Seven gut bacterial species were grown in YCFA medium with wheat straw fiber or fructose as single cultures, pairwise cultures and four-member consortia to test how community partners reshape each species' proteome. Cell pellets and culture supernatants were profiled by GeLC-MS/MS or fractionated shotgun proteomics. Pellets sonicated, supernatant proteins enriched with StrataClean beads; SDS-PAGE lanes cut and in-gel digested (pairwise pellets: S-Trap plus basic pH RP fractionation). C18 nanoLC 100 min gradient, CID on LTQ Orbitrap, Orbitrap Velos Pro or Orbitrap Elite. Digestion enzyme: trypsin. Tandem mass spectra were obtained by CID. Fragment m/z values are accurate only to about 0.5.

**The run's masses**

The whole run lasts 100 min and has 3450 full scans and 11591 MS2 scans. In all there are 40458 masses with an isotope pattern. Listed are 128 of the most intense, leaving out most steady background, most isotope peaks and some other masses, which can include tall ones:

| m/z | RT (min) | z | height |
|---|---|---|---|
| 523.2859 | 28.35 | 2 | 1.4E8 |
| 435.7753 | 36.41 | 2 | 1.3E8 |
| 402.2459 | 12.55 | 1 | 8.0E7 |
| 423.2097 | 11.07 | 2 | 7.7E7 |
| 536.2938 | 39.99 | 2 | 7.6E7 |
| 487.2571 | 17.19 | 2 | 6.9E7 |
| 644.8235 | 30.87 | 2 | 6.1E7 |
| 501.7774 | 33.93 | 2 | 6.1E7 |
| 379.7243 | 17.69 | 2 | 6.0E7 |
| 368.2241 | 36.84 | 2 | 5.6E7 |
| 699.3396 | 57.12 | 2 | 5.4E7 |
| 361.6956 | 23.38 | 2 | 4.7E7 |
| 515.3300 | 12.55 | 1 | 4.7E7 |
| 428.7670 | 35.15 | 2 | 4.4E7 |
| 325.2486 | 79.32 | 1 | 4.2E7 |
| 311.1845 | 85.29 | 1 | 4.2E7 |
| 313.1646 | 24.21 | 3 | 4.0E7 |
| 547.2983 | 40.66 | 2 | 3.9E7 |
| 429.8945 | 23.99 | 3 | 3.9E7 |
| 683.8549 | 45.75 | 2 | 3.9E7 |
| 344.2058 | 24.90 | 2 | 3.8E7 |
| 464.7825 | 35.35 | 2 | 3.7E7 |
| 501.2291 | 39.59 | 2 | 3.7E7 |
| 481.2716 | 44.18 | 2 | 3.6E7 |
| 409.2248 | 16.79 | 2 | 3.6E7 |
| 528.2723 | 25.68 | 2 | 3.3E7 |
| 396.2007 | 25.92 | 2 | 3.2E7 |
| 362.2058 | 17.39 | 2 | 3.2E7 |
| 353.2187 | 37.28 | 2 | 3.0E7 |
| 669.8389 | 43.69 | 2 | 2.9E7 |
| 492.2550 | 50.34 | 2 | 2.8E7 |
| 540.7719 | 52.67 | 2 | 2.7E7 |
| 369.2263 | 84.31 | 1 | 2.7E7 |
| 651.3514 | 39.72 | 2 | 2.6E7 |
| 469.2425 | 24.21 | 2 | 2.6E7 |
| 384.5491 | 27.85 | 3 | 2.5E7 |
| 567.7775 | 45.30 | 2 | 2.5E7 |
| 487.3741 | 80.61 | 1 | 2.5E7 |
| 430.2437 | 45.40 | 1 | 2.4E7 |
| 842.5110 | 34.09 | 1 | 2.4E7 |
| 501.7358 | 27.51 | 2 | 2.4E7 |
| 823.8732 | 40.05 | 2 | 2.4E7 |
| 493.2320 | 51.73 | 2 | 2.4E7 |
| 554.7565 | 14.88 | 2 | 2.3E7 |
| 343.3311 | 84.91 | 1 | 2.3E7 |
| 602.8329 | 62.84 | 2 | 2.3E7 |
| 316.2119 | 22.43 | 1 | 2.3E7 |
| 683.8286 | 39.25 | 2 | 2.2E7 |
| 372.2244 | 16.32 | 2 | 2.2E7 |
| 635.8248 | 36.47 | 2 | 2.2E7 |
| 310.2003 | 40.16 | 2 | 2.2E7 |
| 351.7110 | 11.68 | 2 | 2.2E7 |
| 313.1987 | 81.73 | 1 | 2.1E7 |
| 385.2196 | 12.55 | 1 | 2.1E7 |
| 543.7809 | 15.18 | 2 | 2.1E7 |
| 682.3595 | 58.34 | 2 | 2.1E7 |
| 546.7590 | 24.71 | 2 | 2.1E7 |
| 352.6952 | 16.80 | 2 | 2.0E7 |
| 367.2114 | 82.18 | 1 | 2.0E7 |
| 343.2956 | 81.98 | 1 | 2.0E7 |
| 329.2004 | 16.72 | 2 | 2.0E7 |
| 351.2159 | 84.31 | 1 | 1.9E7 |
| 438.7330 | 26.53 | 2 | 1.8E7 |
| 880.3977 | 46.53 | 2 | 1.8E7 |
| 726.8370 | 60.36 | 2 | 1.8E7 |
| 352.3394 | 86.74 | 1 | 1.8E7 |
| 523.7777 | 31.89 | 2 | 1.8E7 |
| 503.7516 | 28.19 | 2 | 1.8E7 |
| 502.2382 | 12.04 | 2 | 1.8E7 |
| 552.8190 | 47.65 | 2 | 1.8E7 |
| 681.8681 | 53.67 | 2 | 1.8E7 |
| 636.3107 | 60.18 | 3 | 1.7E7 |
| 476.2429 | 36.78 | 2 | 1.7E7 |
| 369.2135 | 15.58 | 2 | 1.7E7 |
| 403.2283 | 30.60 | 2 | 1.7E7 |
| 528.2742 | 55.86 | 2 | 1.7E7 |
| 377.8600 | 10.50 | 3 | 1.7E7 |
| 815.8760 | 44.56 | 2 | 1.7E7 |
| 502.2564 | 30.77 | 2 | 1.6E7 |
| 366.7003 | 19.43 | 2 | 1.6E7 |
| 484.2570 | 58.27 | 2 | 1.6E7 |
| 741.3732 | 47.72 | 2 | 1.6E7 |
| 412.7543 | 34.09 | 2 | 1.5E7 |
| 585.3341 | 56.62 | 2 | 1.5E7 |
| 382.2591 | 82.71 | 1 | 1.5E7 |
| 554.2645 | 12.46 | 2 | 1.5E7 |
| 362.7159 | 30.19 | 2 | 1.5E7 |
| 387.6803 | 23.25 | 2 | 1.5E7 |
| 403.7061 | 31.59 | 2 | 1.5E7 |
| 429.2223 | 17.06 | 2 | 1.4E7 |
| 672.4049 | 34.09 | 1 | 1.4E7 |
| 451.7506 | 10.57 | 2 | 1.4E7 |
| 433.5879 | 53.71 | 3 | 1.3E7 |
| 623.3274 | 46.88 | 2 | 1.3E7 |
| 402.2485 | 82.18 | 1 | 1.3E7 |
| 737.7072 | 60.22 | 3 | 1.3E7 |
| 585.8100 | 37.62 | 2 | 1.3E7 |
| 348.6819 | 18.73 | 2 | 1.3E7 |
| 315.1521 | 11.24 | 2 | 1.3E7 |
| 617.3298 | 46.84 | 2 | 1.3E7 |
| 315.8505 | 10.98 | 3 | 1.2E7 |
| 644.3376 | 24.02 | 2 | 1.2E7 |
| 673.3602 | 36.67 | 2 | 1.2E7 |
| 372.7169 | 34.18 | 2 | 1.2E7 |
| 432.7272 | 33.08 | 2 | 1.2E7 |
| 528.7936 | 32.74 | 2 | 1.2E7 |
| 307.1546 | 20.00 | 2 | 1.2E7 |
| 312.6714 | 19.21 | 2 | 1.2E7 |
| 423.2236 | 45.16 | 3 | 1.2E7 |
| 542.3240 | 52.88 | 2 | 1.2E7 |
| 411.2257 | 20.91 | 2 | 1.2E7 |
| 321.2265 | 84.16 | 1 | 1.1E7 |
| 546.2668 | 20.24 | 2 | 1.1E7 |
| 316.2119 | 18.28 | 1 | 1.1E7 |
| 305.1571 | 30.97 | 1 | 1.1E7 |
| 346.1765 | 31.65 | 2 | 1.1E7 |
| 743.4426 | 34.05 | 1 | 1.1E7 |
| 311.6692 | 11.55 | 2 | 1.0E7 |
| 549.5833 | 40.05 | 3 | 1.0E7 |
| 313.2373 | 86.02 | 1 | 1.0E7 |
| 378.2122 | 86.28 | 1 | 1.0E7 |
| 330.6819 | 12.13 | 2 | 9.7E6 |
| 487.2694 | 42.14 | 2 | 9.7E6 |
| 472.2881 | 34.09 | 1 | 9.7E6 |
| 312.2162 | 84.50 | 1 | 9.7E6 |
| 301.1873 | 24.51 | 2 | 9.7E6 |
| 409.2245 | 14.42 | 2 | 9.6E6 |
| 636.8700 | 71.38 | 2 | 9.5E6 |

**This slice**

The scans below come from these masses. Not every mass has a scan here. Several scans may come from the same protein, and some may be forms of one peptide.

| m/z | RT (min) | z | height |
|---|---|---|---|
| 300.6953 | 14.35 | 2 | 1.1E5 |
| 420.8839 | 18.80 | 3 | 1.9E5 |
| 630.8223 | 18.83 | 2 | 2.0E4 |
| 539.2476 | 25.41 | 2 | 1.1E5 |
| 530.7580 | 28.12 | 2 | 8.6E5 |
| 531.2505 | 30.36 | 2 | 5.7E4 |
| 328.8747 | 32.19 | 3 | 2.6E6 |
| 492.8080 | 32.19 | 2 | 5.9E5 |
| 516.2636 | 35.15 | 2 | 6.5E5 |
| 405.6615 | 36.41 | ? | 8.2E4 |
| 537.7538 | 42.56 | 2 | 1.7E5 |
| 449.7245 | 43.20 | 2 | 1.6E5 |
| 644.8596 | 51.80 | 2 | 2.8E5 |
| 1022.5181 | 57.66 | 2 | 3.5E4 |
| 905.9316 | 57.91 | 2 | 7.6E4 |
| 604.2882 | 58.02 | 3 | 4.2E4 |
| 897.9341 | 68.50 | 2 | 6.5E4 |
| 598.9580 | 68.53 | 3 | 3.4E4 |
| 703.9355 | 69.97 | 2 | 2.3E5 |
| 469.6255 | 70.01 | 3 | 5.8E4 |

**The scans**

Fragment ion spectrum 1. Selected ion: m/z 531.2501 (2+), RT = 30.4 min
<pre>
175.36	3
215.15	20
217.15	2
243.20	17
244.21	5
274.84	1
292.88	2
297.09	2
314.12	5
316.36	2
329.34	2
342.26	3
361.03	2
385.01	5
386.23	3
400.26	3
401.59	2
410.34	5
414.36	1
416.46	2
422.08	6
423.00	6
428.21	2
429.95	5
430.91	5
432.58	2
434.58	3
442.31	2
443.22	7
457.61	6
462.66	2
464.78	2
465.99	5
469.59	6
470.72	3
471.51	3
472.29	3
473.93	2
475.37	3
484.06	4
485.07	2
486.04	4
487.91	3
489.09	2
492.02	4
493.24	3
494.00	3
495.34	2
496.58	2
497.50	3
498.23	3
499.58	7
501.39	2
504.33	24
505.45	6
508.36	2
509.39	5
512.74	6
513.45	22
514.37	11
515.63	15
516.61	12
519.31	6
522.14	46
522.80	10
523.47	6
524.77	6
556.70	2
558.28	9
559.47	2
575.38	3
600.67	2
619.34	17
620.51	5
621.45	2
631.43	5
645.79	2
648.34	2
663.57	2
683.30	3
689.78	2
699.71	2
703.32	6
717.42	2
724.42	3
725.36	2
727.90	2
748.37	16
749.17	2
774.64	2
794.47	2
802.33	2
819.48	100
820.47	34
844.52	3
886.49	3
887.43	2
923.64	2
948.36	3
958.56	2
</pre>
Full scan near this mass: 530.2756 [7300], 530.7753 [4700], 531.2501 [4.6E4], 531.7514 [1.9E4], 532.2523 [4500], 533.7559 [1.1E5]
Match: LQ(deam)AEDPTMR 0.98
Explained peaks:
a2 215.15
b2 243.20
b3 314.12
b4 443.22
y4 504.33
y4 iso1 505.45
precursor-H2O 2+ 522.14
b5 558.28
b5 iso1 559.47
y5 619.34
y5 iso1 620.51
y6 748.37
y6 iso1 749.17
y7 819.48
y7 iso1 820.47
y8 948.36

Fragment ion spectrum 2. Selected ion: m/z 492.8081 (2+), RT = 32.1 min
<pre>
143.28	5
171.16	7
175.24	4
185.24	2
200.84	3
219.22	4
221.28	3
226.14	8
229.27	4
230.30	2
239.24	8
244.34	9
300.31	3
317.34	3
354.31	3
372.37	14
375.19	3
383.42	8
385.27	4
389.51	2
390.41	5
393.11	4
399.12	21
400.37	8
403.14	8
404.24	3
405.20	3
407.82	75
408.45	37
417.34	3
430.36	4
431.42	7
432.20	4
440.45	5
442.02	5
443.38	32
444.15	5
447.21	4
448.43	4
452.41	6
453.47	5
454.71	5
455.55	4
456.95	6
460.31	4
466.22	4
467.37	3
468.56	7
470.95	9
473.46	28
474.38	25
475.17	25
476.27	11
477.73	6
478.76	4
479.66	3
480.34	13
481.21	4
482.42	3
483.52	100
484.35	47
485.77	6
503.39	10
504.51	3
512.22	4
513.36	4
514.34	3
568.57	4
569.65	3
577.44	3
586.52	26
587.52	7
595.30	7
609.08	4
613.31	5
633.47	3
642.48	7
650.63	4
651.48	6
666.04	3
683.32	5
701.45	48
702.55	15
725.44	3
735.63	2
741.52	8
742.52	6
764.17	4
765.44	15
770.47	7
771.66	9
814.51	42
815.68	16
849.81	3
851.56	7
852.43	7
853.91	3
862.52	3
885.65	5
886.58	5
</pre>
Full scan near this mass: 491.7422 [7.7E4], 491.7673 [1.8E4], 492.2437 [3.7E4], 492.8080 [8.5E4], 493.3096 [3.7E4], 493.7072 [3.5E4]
Match: VAIDLTKPK 0.99
Explained peaks:
a2 143.28
b2 171.16
y2-H2O 226.14
y2 244.34
y3 372.37
b4 or y7-H2O 2+ 399.12
y7 2+ 407.82
y8 2+ 443.38
y4 473.46
precursor-H2O 2+ 483.52
y5 586.52
y5 iso1 587.52
y6 701.45
y6 iso1 702.55
b7 741.52
y7 814.51
y7 iso1 815.68
y8 885.65

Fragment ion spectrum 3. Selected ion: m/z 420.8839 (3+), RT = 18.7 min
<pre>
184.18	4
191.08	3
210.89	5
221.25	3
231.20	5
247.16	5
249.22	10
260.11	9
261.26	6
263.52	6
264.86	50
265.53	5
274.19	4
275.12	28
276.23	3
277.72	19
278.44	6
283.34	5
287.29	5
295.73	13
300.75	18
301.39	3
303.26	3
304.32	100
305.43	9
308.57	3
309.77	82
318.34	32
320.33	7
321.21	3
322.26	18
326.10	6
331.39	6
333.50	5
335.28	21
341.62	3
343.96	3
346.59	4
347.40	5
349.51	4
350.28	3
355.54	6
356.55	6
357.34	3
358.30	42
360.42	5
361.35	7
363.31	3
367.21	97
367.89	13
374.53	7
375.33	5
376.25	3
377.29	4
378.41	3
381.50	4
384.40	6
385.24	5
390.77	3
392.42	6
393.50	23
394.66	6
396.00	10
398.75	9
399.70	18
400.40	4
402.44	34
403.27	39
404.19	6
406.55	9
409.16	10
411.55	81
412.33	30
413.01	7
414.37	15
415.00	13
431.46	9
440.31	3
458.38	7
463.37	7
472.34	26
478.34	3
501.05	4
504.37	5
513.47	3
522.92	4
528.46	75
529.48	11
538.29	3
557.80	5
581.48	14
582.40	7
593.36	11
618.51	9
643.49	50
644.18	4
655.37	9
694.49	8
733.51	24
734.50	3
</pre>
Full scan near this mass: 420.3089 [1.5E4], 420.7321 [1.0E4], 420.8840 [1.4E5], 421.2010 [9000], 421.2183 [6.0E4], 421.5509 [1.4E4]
Match: GRVTGM(ox)DPIGGGK 0.99
Explained peaks:
y6 2+ 264.86
b6-H2O 2+ 300.75
b6 2+ 309.77
y4 318.34
y7 2+ 322.26
b7-H2O 2+ 358.30
b7 2+ 367.21
y8 2+ 396.00
b4 414.37
precursor-H2O 3+ 415.00
y5 431.46
b9 2+ 472.34
y6 528.46
b6 618.51
y7 643.49
b7 733.51
b7 iso1 734.50

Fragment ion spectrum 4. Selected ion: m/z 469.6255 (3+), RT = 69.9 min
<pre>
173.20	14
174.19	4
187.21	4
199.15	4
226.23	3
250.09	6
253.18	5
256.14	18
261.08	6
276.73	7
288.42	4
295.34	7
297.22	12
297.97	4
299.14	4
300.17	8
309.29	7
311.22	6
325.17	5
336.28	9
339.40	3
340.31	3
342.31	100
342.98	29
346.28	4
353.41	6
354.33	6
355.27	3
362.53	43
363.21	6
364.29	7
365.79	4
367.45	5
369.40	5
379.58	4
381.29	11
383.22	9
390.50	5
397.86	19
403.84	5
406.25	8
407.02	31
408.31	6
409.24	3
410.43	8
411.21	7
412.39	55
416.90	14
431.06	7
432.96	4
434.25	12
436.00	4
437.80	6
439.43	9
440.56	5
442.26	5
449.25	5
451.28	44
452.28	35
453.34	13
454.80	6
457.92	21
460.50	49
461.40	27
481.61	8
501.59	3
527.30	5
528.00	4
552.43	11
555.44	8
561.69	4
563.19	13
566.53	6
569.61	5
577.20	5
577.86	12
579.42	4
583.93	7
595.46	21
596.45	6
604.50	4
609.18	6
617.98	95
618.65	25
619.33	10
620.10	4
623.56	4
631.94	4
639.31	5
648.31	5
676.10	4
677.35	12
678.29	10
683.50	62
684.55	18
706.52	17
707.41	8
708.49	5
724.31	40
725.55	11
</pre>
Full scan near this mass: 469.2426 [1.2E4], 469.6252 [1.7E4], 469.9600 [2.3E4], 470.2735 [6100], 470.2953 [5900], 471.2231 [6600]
Match: ATPVLLEPIVNLK 0.80
Explained peaks:
b2 173.20
y6 2+ 342.31
b7 2+ 362.53
y7 2+ 407.02
b6 595.46
b6 iso1 596.45
y11 2+ 617.98
y6 683.50
y6 iso1 684.55
b7 724.31

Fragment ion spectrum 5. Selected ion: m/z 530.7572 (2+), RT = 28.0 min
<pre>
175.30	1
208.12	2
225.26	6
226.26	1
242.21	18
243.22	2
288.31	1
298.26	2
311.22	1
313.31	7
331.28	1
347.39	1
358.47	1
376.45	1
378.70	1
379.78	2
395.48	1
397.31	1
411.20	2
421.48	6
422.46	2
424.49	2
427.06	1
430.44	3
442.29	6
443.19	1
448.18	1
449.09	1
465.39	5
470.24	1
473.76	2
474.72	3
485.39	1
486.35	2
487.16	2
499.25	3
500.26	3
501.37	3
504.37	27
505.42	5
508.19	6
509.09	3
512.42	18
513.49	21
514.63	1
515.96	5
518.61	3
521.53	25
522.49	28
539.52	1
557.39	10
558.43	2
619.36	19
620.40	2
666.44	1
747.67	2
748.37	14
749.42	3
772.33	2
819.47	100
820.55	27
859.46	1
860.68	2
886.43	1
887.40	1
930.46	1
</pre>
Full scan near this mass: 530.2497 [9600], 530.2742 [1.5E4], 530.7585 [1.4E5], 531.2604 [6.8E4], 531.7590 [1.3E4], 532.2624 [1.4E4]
Relative to scan 1, this peptide measures about 0.99 Da lighter. The peaks in common include that scan's y4, y5, y6 and y7.
Match: LQAEDPTMR 0.99
Explained peaks:
b2-NH3 225.26
b2 242.21
b3 313.31
b4 442.29
b4 iso1 443.19
y4 504.37
y4 iso1 505.42
b5 557.39
b5 iso1 558.43
y5 619.36
y5 iso1 620.40
y6 748.37
y6 iso1 749.42
y7 819.47
y7 iso1 820.55

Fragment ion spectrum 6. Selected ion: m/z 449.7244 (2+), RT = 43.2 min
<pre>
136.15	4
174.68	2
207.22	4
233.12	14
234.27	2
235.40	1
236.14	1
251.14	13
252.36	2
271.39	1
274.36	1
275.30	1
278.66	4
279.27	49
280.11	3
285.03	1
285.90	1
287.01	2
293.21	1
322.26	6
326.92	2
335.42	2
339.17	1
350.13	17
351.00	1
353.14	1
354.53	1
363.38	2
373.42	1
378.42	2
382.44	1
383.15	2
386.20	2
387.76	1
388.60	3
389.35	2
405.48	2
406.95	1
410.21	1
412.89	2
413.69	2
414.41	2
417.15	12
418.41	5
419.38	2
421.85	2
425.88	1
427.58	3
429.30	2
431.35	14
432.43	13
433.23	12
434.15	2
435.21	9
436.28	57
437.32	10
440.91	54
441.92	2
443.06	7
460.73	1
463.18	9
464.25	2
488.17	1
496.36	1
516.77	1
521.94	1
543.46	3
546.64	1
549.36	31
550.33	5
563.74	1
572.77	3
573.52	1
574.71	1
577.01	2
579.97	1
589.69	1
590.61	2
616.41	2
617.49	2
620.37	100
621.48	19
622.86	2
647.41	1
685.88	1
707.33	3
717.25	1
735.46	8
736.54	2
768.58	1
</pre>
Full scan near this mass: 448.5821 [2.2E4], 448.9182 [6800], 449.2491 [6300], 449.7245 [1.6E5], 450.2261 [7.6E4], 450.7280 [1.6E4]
Match: YDAINFR 0.99
Explained peaks:
a2 251.14
b2 279.27
b3 350.13
b3 iso1 351.00
y3 436.28
y3 iso1 437.32
precursor-H2O 2+ 440.91
b4 463.18
b4 iso1 464.25
y4 549.36
y4 iso1 550.33
y5 620.37
y5 iso1 621.48
b6-NH3 707.33
y6 735.46
y6 iso1 736.54

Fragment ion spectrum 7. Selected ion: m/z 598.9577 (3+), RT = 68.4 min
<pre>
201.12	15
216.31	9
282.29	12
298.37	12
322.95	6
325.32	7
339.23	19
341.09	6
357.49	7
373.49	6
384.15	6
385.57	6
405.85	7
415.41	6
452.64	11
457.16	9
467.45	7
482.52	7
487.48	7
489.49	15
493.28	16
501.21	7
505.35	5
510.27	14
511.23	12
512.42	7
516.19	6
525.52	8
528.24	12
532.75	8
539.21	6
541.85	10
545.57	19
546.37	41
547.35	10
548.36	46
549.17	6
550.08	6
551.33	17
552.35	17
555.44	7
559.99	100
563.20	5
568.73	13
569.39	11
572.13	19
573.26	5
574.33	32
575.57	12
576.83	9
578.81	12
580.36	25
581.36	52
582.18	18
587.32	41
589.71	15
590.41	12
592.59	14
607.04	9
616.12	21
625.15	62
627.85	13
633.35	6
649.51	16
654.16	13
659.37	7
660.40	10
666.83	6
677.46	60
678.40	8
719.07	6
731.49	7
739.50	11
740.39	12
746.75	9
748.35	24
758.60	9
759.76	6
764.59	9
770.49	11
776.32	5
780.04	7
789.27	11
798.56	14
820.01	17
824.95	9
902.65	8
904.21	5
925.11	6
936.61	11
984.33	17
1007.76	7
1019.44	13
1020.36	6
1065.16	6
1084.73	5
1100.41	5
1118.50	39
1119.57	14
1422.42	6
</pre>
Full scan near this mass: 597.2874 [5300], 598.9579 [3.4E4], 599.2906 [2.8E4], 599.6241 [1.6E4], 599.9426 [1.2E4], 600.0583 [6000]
Match: VTVPDSFTGDVMGDLNK 0.99
Explained peaks:
b2 201.12
b3-H2O 282.29
y6 2+ 339.23
b8-H2O 2+ 415.41
y4 489.49
b10 2+ 510.27
y10 2+ 525.52
y5 546.37
y5 iso1 547.35
b11 2+ 559.99
b6-H2O 581.36
b6-H2O iso1 582.18
b12 2+ 625.15
b13 2+ 654.16
y6-H2O 659.37
y6-NH3 660.40
y6 677.46
y6 iso1 678.40
y14-H2O 2+ 739.50
y14 2+ 748.35
y7 776.32
b16 2+ 824.95
b10 1019.44
b10 iso1 1020.36
b11 1118.50
b11 iso1 1119.57

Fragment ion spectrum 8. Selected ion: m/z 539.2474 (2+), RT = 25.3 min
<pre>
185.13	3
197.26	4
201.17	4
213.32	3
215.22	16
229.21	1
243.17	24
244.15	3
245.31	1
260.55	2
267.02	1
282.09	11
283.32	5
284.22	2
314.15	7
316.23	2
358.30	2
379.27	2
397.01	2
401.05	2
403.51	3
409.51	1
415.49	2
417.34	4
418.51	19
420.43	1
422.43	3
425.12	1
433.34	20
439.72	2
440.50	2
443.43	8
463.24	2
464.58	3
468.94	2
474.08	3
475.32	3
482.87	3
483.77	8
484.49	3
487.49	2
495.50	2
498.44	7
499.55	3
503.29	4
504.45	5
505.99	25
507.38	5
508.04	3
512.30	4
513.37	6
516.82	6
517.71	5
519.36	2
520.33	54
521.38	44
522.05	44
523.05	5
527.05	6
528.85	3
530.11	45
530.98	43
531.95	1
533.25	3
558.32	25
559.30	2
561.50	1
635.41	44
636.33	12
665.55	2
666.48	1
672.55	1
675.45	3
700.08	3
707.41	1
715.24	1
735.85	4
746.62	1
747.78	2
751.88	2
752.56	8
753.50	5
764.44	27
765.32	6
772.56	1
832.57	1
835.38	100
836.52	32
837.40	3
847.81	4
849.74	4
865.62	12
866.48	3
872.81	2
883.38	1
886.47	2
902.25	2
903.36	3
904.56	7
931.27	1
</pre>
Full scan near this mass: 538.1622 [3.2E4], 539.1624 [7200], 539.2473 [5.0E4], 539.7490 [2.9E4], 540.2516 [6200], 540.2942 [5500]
Relative to scan 1, the neutral mass is about 15.99 Da heavier. Shared peaks include that scan's b2, b3, b4 and b5. Shifted by that mass: that scan's y4 to 520.33, y5 to 635.41, y6 to 764.44, y7 to 835.38.
Match: LQ(deam)AEDPTM(ox)R 0.99
Explained peaks:
a2 215.22
b2 243.17
b3 314.15
y7 2+ 418.51
b4 443.43
y4-NH3 503.29
y4 520.33
precursor-H2O 2+ 530.11
b5 558.32
b5 iso1 559.30
y5 635.41
y5 iso1 636.33
y6 764.44
y6 iso1 765.32
y7 835.38
y7 iso1 836.52
b8 903.36

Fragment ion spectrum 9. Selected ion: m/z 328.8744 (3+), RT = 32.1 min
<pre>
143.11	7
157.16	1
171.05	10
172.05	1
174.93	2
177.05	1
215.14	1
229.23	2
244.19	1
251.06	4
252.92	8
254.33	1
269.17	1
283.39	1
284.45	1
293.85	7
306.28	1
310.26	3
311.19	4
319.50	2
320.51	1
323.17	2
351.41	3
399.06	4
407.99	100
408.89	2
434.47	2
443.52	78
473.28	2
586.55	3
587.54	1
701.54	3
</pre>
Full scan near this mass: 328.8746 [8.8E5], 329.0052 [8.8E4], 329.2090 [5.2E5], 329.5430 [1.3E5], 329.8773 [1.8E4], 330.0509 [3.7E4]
Same neutral mass as scan 2, in a different charge state and at about the same time. The peaks in common include that scan's b2, y5, y6, y7 2+ and y8 2+.
Match: VAIDLTKPK 0.99
Explained peaks:
a2 143.11
b2 171.05
y5 2+ 293.85
precursor-H2O 3+ 323.17
y6 2+ 351.41
y7 2+ 407.99
y8 2+ 443.52
y5 586.55
y5 iso1 587.54
y6 701.54

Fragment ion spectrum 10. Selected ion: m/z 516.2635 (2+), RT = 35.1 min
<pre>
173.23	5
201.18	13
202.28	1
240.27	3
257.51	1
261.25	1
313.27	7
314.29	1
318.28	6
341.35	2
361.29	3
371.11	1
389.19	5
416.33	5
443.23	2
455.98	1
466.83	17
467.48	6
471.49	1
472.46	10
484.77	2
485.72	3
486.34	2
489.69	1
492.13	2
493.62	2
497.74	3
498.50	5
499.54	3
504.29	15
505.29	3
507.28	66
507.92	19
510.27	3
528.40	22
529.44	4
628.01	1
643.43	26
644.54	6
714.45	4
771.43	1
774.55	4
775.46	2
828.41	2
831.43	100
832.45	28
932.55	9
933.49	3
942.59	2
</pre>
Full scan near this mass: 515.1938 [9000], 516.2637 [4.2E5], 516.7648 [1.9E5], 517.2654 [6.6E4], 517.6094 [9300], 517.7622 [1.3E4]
Relative to scan 3, this peptide measures about 229.12 Da lighter. Shared peaks include that scan's y4, y6 and y7. Moved by the same mass: that scan's b6 to 389.19 (b4 here), b7 to 504.29 (b5 here).
Match: VTGMDPIGGGK 0.99
Explained peaks:
a2 173.23
b2 201.18
b3-H2O 240.27
y3 261.25
y7-H2O 2+ 313.27
y4 318.28
a4 361.29
b4 389.19
y9 2+ 416.33
y10 2+ 466.83
b5-H2O 486.34
b5 504.29
b5 iso1 505.29
precursor-H2O 2+ 507.28
y6 528.40
y6 iso1 529.44
y7 643.43
y7 iso1 644.54
b7 714.45
b8 771.43
y8 774.55
y8 iso1 775.46
b9 828.41
y9 831.43
y9 iso1 832.45
y10 932.55
y10 iso1 933.49

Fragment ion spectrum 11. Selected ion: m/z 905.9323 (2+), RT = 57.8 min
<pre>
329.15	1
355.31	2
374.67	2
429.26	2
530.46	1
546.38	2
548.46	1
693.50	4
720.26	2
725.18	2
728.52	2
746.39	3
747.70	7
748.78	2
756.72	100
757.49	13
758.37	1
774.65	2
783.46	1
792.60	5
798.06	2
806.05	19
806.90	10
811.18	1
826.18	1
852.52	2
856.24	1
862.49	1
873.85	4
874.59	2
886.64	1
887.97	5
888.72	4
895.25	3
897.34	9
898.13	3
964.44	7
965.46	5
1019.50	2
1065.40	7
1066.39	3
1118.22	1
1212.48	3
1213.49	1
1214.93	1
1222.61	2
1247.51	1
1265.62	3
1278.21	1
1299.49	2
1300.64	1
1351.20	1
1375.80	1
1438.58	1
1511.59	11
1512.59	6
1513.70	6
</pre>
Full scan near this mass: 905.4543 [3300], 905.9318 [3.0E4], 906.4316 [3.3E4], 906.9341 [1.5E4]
Against scan 7, the neutral mass is about 16.00 Da heavier. Recurring here: that scan's b10. Moved by the same mass, divided by the ion's charge: scan 7's y6 to 693.50, y7 to 792.60, y14 2+ to 756.72.
Match: VTVPDSFTGDVM(ox)GDLNK 0.99
Explained peaks:
y6 693.50
b7 746.39
y14 2+ 756.72
y7 792.60
y15 2+ 806.05
y9 964.44
y9 iso1 965.46
b10 1019.50
y10 1065.40
y10 iso1 1066.39
y11 1212.48
y11 iso1 1213.49
b12 1265.62
y14 1511.59
y14 iso1 1512.59

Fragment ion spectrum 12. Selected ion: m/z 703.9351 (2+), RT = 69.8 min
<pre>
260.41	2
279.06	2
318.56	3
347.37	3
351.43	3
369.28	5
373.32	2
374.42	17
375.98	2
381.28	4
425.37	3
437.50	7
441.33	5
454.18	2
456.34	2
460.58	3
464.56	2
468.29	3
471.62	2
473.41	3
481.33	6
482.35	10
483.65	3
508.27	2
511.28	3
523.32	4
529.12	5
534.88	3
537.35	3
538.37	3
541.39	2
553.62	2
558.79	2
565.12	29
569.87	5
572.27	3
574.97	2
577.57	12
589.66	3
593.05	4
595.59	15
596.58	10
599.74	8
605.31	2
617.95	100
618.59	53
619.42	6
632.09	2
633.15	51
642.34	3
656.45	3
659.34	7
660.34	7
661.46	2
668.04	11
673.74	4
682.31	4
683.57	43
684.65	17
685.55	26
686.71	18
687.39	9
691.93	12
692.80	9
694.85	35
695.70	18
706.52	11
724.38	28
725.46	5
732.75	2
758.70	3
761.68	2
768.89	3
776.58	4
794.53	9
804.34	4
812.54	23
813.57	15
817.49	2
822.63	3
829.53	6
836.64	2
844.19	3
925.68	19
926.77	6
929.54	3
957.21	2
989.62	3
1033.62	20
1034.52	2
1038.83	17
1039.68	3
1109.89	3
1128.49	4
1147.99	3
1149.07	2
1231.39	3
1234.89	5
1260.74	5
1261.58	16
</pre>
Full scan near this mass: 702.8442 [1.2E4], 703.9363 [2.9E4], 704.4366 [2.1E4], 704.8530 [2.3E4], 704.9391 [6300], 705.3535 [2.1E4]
Match: ATPVLLEPIVNLK 0.99
Explained peaks:
y2 260.41
b4-H2O 351.43
b4 369.28
y3 374.42
y4-NH3 456.34
y4 473.41
b5 482.35
b6-H2O 577.57
b6 595.59
y11 2+ 617.95
y6 683.57
y6 iso1 684.65
precursor-H2O 2+ 694.85
b7-H2O 706.52
b7 724.38
b7 iso1 725.46
y7-H2O 794.53
y7 812.54
y7 iso1 813.57
y8 925.68
y8 iso1 926.77
b10 1033.62
b10 iso1 1034.52
y9 1038.83
y9 iso1 1039.68
y11 1234.89
b12 1260.74

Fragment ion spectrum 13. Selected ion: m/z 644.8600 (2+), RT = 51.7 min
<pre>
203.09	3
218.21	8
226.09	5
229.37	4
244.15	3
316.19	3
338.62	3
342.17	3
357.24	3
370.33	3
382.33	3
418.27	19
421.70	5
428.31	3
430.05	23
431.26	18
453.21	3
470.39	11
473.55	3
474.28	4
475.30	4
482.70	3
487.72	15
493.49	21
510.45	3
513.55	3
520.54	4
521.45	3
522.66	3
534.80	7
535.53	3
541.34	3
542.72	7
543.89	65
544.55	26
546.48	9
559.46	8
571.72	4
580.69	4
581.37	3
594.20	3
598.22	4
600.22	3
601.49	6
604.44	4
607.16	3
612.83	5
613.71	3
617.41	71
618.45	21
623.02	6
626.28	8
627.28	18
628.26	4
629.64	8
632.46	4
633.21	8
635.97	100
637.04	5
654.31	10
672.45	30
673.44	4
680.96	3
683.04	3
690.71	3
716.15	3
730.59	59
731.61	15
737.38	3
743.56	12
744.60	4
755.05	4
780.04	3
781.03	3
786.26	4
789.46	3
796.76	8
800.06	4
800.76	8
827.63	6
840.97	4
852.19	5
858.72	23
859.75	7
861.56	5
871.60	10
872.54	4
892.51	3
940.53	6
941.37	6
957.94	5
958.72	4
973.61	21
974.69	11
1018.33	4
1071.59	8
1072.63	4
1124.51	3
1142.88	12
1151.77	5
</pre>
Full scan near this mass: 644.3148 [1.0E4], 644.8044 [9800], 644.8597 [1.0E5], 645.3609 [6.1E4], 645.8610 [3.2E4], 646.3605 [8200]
Match: SDIDKIAQSLAK 0.99
Explained peaks:
b2 203.09
y2 218.21
b3 316.19
y4 418.27
y8 2+ 430.05
y9 2+ 487.72
b5-H2O 541.34
y10 2+ 543.89
y5 546.48
b5 559.46
y6 617.41
y6 iso1 618.45
precursor-H2O 2+ 635.97
b6 672.45
b6 iso1 673.44
y7 730.59
y7 iso1 731.61
b7 743.56
b7 iso1 744.60
y8 858.72
y8 iso1 859.75
b8 871.60
b8 iso1 872.54
b9-H2O 940.53
y9 973.61
y9 iso1 974.69
b10 1071.59
b10 iso1 1072.63
b11 1142.88

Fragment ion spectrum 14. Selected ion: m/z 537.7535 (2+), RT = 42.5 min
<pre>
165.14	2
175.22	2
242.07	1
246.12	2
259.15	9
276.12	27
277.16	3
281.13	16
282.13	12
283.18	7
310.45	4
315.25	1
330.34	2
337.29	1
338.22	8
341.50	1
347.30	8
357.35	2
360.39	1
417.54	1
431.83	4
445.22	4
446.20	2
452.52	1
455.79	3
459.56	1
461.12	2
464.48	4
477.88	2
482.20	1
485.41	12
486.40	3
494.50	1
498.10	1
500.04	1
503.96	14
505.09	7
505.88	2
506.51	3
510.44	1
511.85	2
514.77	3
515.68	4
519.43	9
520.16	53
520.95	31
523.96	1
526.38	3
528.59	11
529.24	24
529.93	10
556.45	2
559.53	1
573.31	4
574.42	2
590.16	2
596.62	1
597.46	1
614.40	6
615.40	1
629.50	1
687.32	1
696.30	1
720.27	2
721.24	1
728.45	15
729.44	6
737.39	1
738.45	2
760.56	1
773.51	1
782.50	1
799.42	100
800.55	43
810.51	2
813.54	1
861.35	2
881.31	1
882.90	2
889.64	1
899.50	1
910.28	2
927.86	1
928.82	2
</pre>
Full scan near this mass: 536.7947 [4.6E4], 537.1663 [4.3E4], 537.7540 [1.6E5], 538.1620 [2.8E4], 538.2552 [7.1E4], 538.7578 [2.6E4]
Match: FQANEFYR 0.99
Explained peaks:
b2-NH3 259.15
b2 276.12
y2 338.22
b3 347.30
y7 2+ 464.48
y3 485.41
y3 iso1 486.40
b5-NH3 573.31
b5-NH3 iso1 574.42
y4 614.40
y4 iso1 615.40
y5 728.45
y5 iso1 729.44
y6 799.42
y6 iso1 800.55

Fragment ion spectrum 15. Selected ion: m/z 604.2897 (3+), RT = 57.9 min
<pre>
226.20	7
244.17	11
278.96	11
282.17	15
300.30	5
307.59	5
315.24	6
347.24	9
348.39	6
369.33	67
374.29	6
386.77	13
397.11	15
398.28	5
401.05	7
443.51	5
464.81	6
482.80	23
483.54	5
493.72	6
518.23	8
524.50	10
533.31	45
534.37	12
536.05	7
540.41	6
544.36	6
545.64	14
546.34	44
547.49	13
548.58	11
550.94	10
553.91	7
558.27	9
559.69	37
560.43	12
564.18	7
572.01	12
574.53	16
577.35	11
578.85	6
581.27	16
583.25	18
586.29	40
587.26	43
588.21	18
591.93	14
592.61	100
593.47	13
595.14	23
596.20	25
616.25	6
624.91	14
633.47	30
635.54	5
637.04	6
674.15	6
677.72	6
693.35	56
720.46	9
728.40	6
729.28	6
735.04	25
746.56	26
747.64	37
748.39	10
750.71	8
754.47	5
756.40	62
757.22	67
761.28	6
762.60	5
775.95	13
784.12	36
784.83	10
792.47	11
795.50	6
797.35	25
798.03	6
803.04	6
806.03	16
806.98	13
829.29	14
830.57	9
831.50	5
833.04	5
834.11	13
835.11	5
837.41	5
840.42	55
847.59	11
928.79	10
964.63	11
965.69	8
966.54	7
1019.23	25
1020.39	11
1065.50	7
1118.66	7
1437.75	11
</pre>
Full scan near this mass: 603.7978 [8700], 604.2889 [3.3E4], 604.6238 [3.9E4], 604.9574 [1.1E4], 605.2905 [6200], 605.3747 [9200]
The same neutral mass as scan 11, in a different charge state and at about the same time. The peaks in common include that scan's b7, y6, y7, y9, y10, y14 2+ and y15 2+.
Match: VTVPDSFTGDVM(ox)GDLNK 0.99
Explained peaks:
y2-NH3 244.17
b3-H2O 282.17
b3 300.30
y6 2+ 347.24
a4 369.33
y3 374.29
b4 or y7 2+ 397.11
y9 2+ 482.80
y10-H2O 2+ 524.50
y10 2+ 533.31
y5 546.34
y5 iso1 547.49
b11-H2O 2+ 550.94
b11 2+ 559.69
b6-H2O 581.27
b12 2+ 633.47
y6 693.35
b7-H2O 728.40
b7 746.56
y14 2+ 756.40
b15 2+ 775.95
y7 792.47
y15 2+ 806.03
b16 2+ 833.04
b8 or y16-H2O 2+ 847.59
y9 964.63
y9 iso1 965.69
y10 1065.50
b11 1118.66
b14 1437.75

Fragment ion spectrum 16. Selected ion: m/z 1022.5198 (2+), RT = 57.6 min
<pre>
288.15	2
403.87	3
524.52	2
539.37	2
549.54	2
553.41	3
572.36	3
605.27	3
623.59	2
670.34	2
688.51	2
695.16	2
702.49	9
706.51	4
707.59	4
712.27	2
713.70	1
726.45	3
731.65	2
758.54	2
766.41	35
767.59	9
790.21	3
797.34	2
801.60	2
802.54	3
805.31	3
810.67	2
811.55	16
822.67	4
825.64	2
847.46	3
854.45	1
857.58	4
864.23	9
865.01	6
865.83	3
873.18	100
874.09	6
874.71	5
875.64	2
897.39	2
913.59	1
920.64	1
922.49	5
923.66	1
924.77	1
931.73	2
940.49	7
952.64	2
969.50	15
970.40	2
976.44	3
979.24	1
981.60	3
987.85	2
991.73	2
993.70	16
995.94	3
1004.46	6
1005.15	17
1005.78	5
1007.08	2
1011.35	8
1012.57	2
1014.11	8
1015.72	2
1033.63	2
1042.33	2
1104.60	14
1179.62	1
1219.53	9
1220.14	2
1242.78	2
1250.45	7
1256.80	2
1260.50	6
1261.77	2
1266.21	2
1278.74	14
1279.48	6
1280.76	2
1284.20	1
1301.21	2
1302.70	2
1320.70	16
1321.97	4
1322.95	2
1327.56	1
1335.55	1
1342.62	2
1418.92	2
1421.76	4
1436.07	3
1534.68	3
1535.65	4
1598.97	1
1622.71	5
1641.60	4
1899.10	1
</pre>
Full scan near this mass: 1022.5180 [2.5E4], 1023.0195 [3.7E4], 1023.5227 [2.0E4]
Match: no reliable match

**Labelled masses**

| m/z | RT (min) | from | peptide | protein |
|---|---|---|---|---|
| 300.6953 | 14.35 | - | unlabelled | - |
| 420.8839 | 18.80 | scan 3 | GRVTGM(ox)DPIGGGK | Elongation factor G (A0A1M5ZJ88) |
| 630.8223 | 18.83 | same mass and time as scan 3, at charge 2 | GRVTGM(ox)DPIGGGK | Elongation factor G (A0A1M5ZJ88) |
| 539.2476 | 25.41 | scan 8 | LQ(deam)AEDPTM(ox)R | Elongation factor G (A0A1M5ZJ88) |
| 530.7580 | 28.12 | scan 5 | LQAEDPTMR | Elongation factor G (A0A1M5ZJ88) |
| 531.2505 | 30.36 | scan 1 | LQ(deam)AEDPTMR | Elongation factor G (A0A1M5ZJ88) |
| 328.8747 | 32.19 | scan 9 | VAIDLTKPK | Elongation factor G (A0A1M5ZJ88) |
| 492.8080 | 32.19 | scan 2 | VAIDLTKPK | Elongation factor G (A0A1M5ZJ88) |
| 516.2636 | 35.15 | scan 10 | VTGMDPIGGGK | Elongation factor G (A0A1M5ZJ88) |
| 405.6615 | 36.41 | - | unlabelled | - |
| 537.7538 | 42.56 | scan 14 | FQANEFYR | glgA |
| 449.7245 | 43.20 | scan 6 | YDAINFR | glgA |
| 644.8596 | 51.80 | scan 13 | SDIDKIAQSLAK | Elongation factor G (A0A1M5ZJ88) |
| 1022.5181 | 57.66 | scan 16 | unlabelled | - |
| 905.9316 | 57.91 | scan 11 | VTVPDSFTGDVM(ox)GDLNK | Elongation factor G (A0A1M5ZJ88) |
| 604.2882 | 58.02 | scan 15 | VTVPDSFTGDVM(ox)GDLNK | Elongation factor G (A0A1M5ZJ88) |
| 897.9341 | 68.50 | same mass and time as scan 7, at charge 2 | VTVPDSFTGDVMGDLNK | Elongation factor G (A0A1M5ZJ88) |
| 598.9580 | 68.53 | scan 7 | VTVPDSFTGDVMGDLNK | Elongation factor G (A0A1M5ZJ88) |
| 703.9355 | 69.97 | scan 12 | ATPVLLEPIVNLK | Elongation factor G (A0A1M5ZJ88) |
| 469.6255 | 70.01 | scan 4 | ATPVLLEPIVNLK (uncertain) | Elongation factor G (A0A1M5ZJ88), if the peptide is right |

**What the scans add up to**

- Scans 1, 2, 3, 5, 7, 8, 9, 10, 11, 12, 13 and 15: 7 peptides of Elongation factor G (SAMN02745229_02341, A0A1M5ZJ88, Butyrivibrio fibrisolvens). These scans cover residues 411-431, 464-472, 590-619 and 622-634 of its 697 residues. Scan 4 may belong here too.
- Scans 6 and 14: 2 peptides of Glycogen synthase (glgA, A0A1M5X2V7, Butyrivibrio fibrisolvens). These scans cover residues 150-157 and 269-275 of its 481 residues.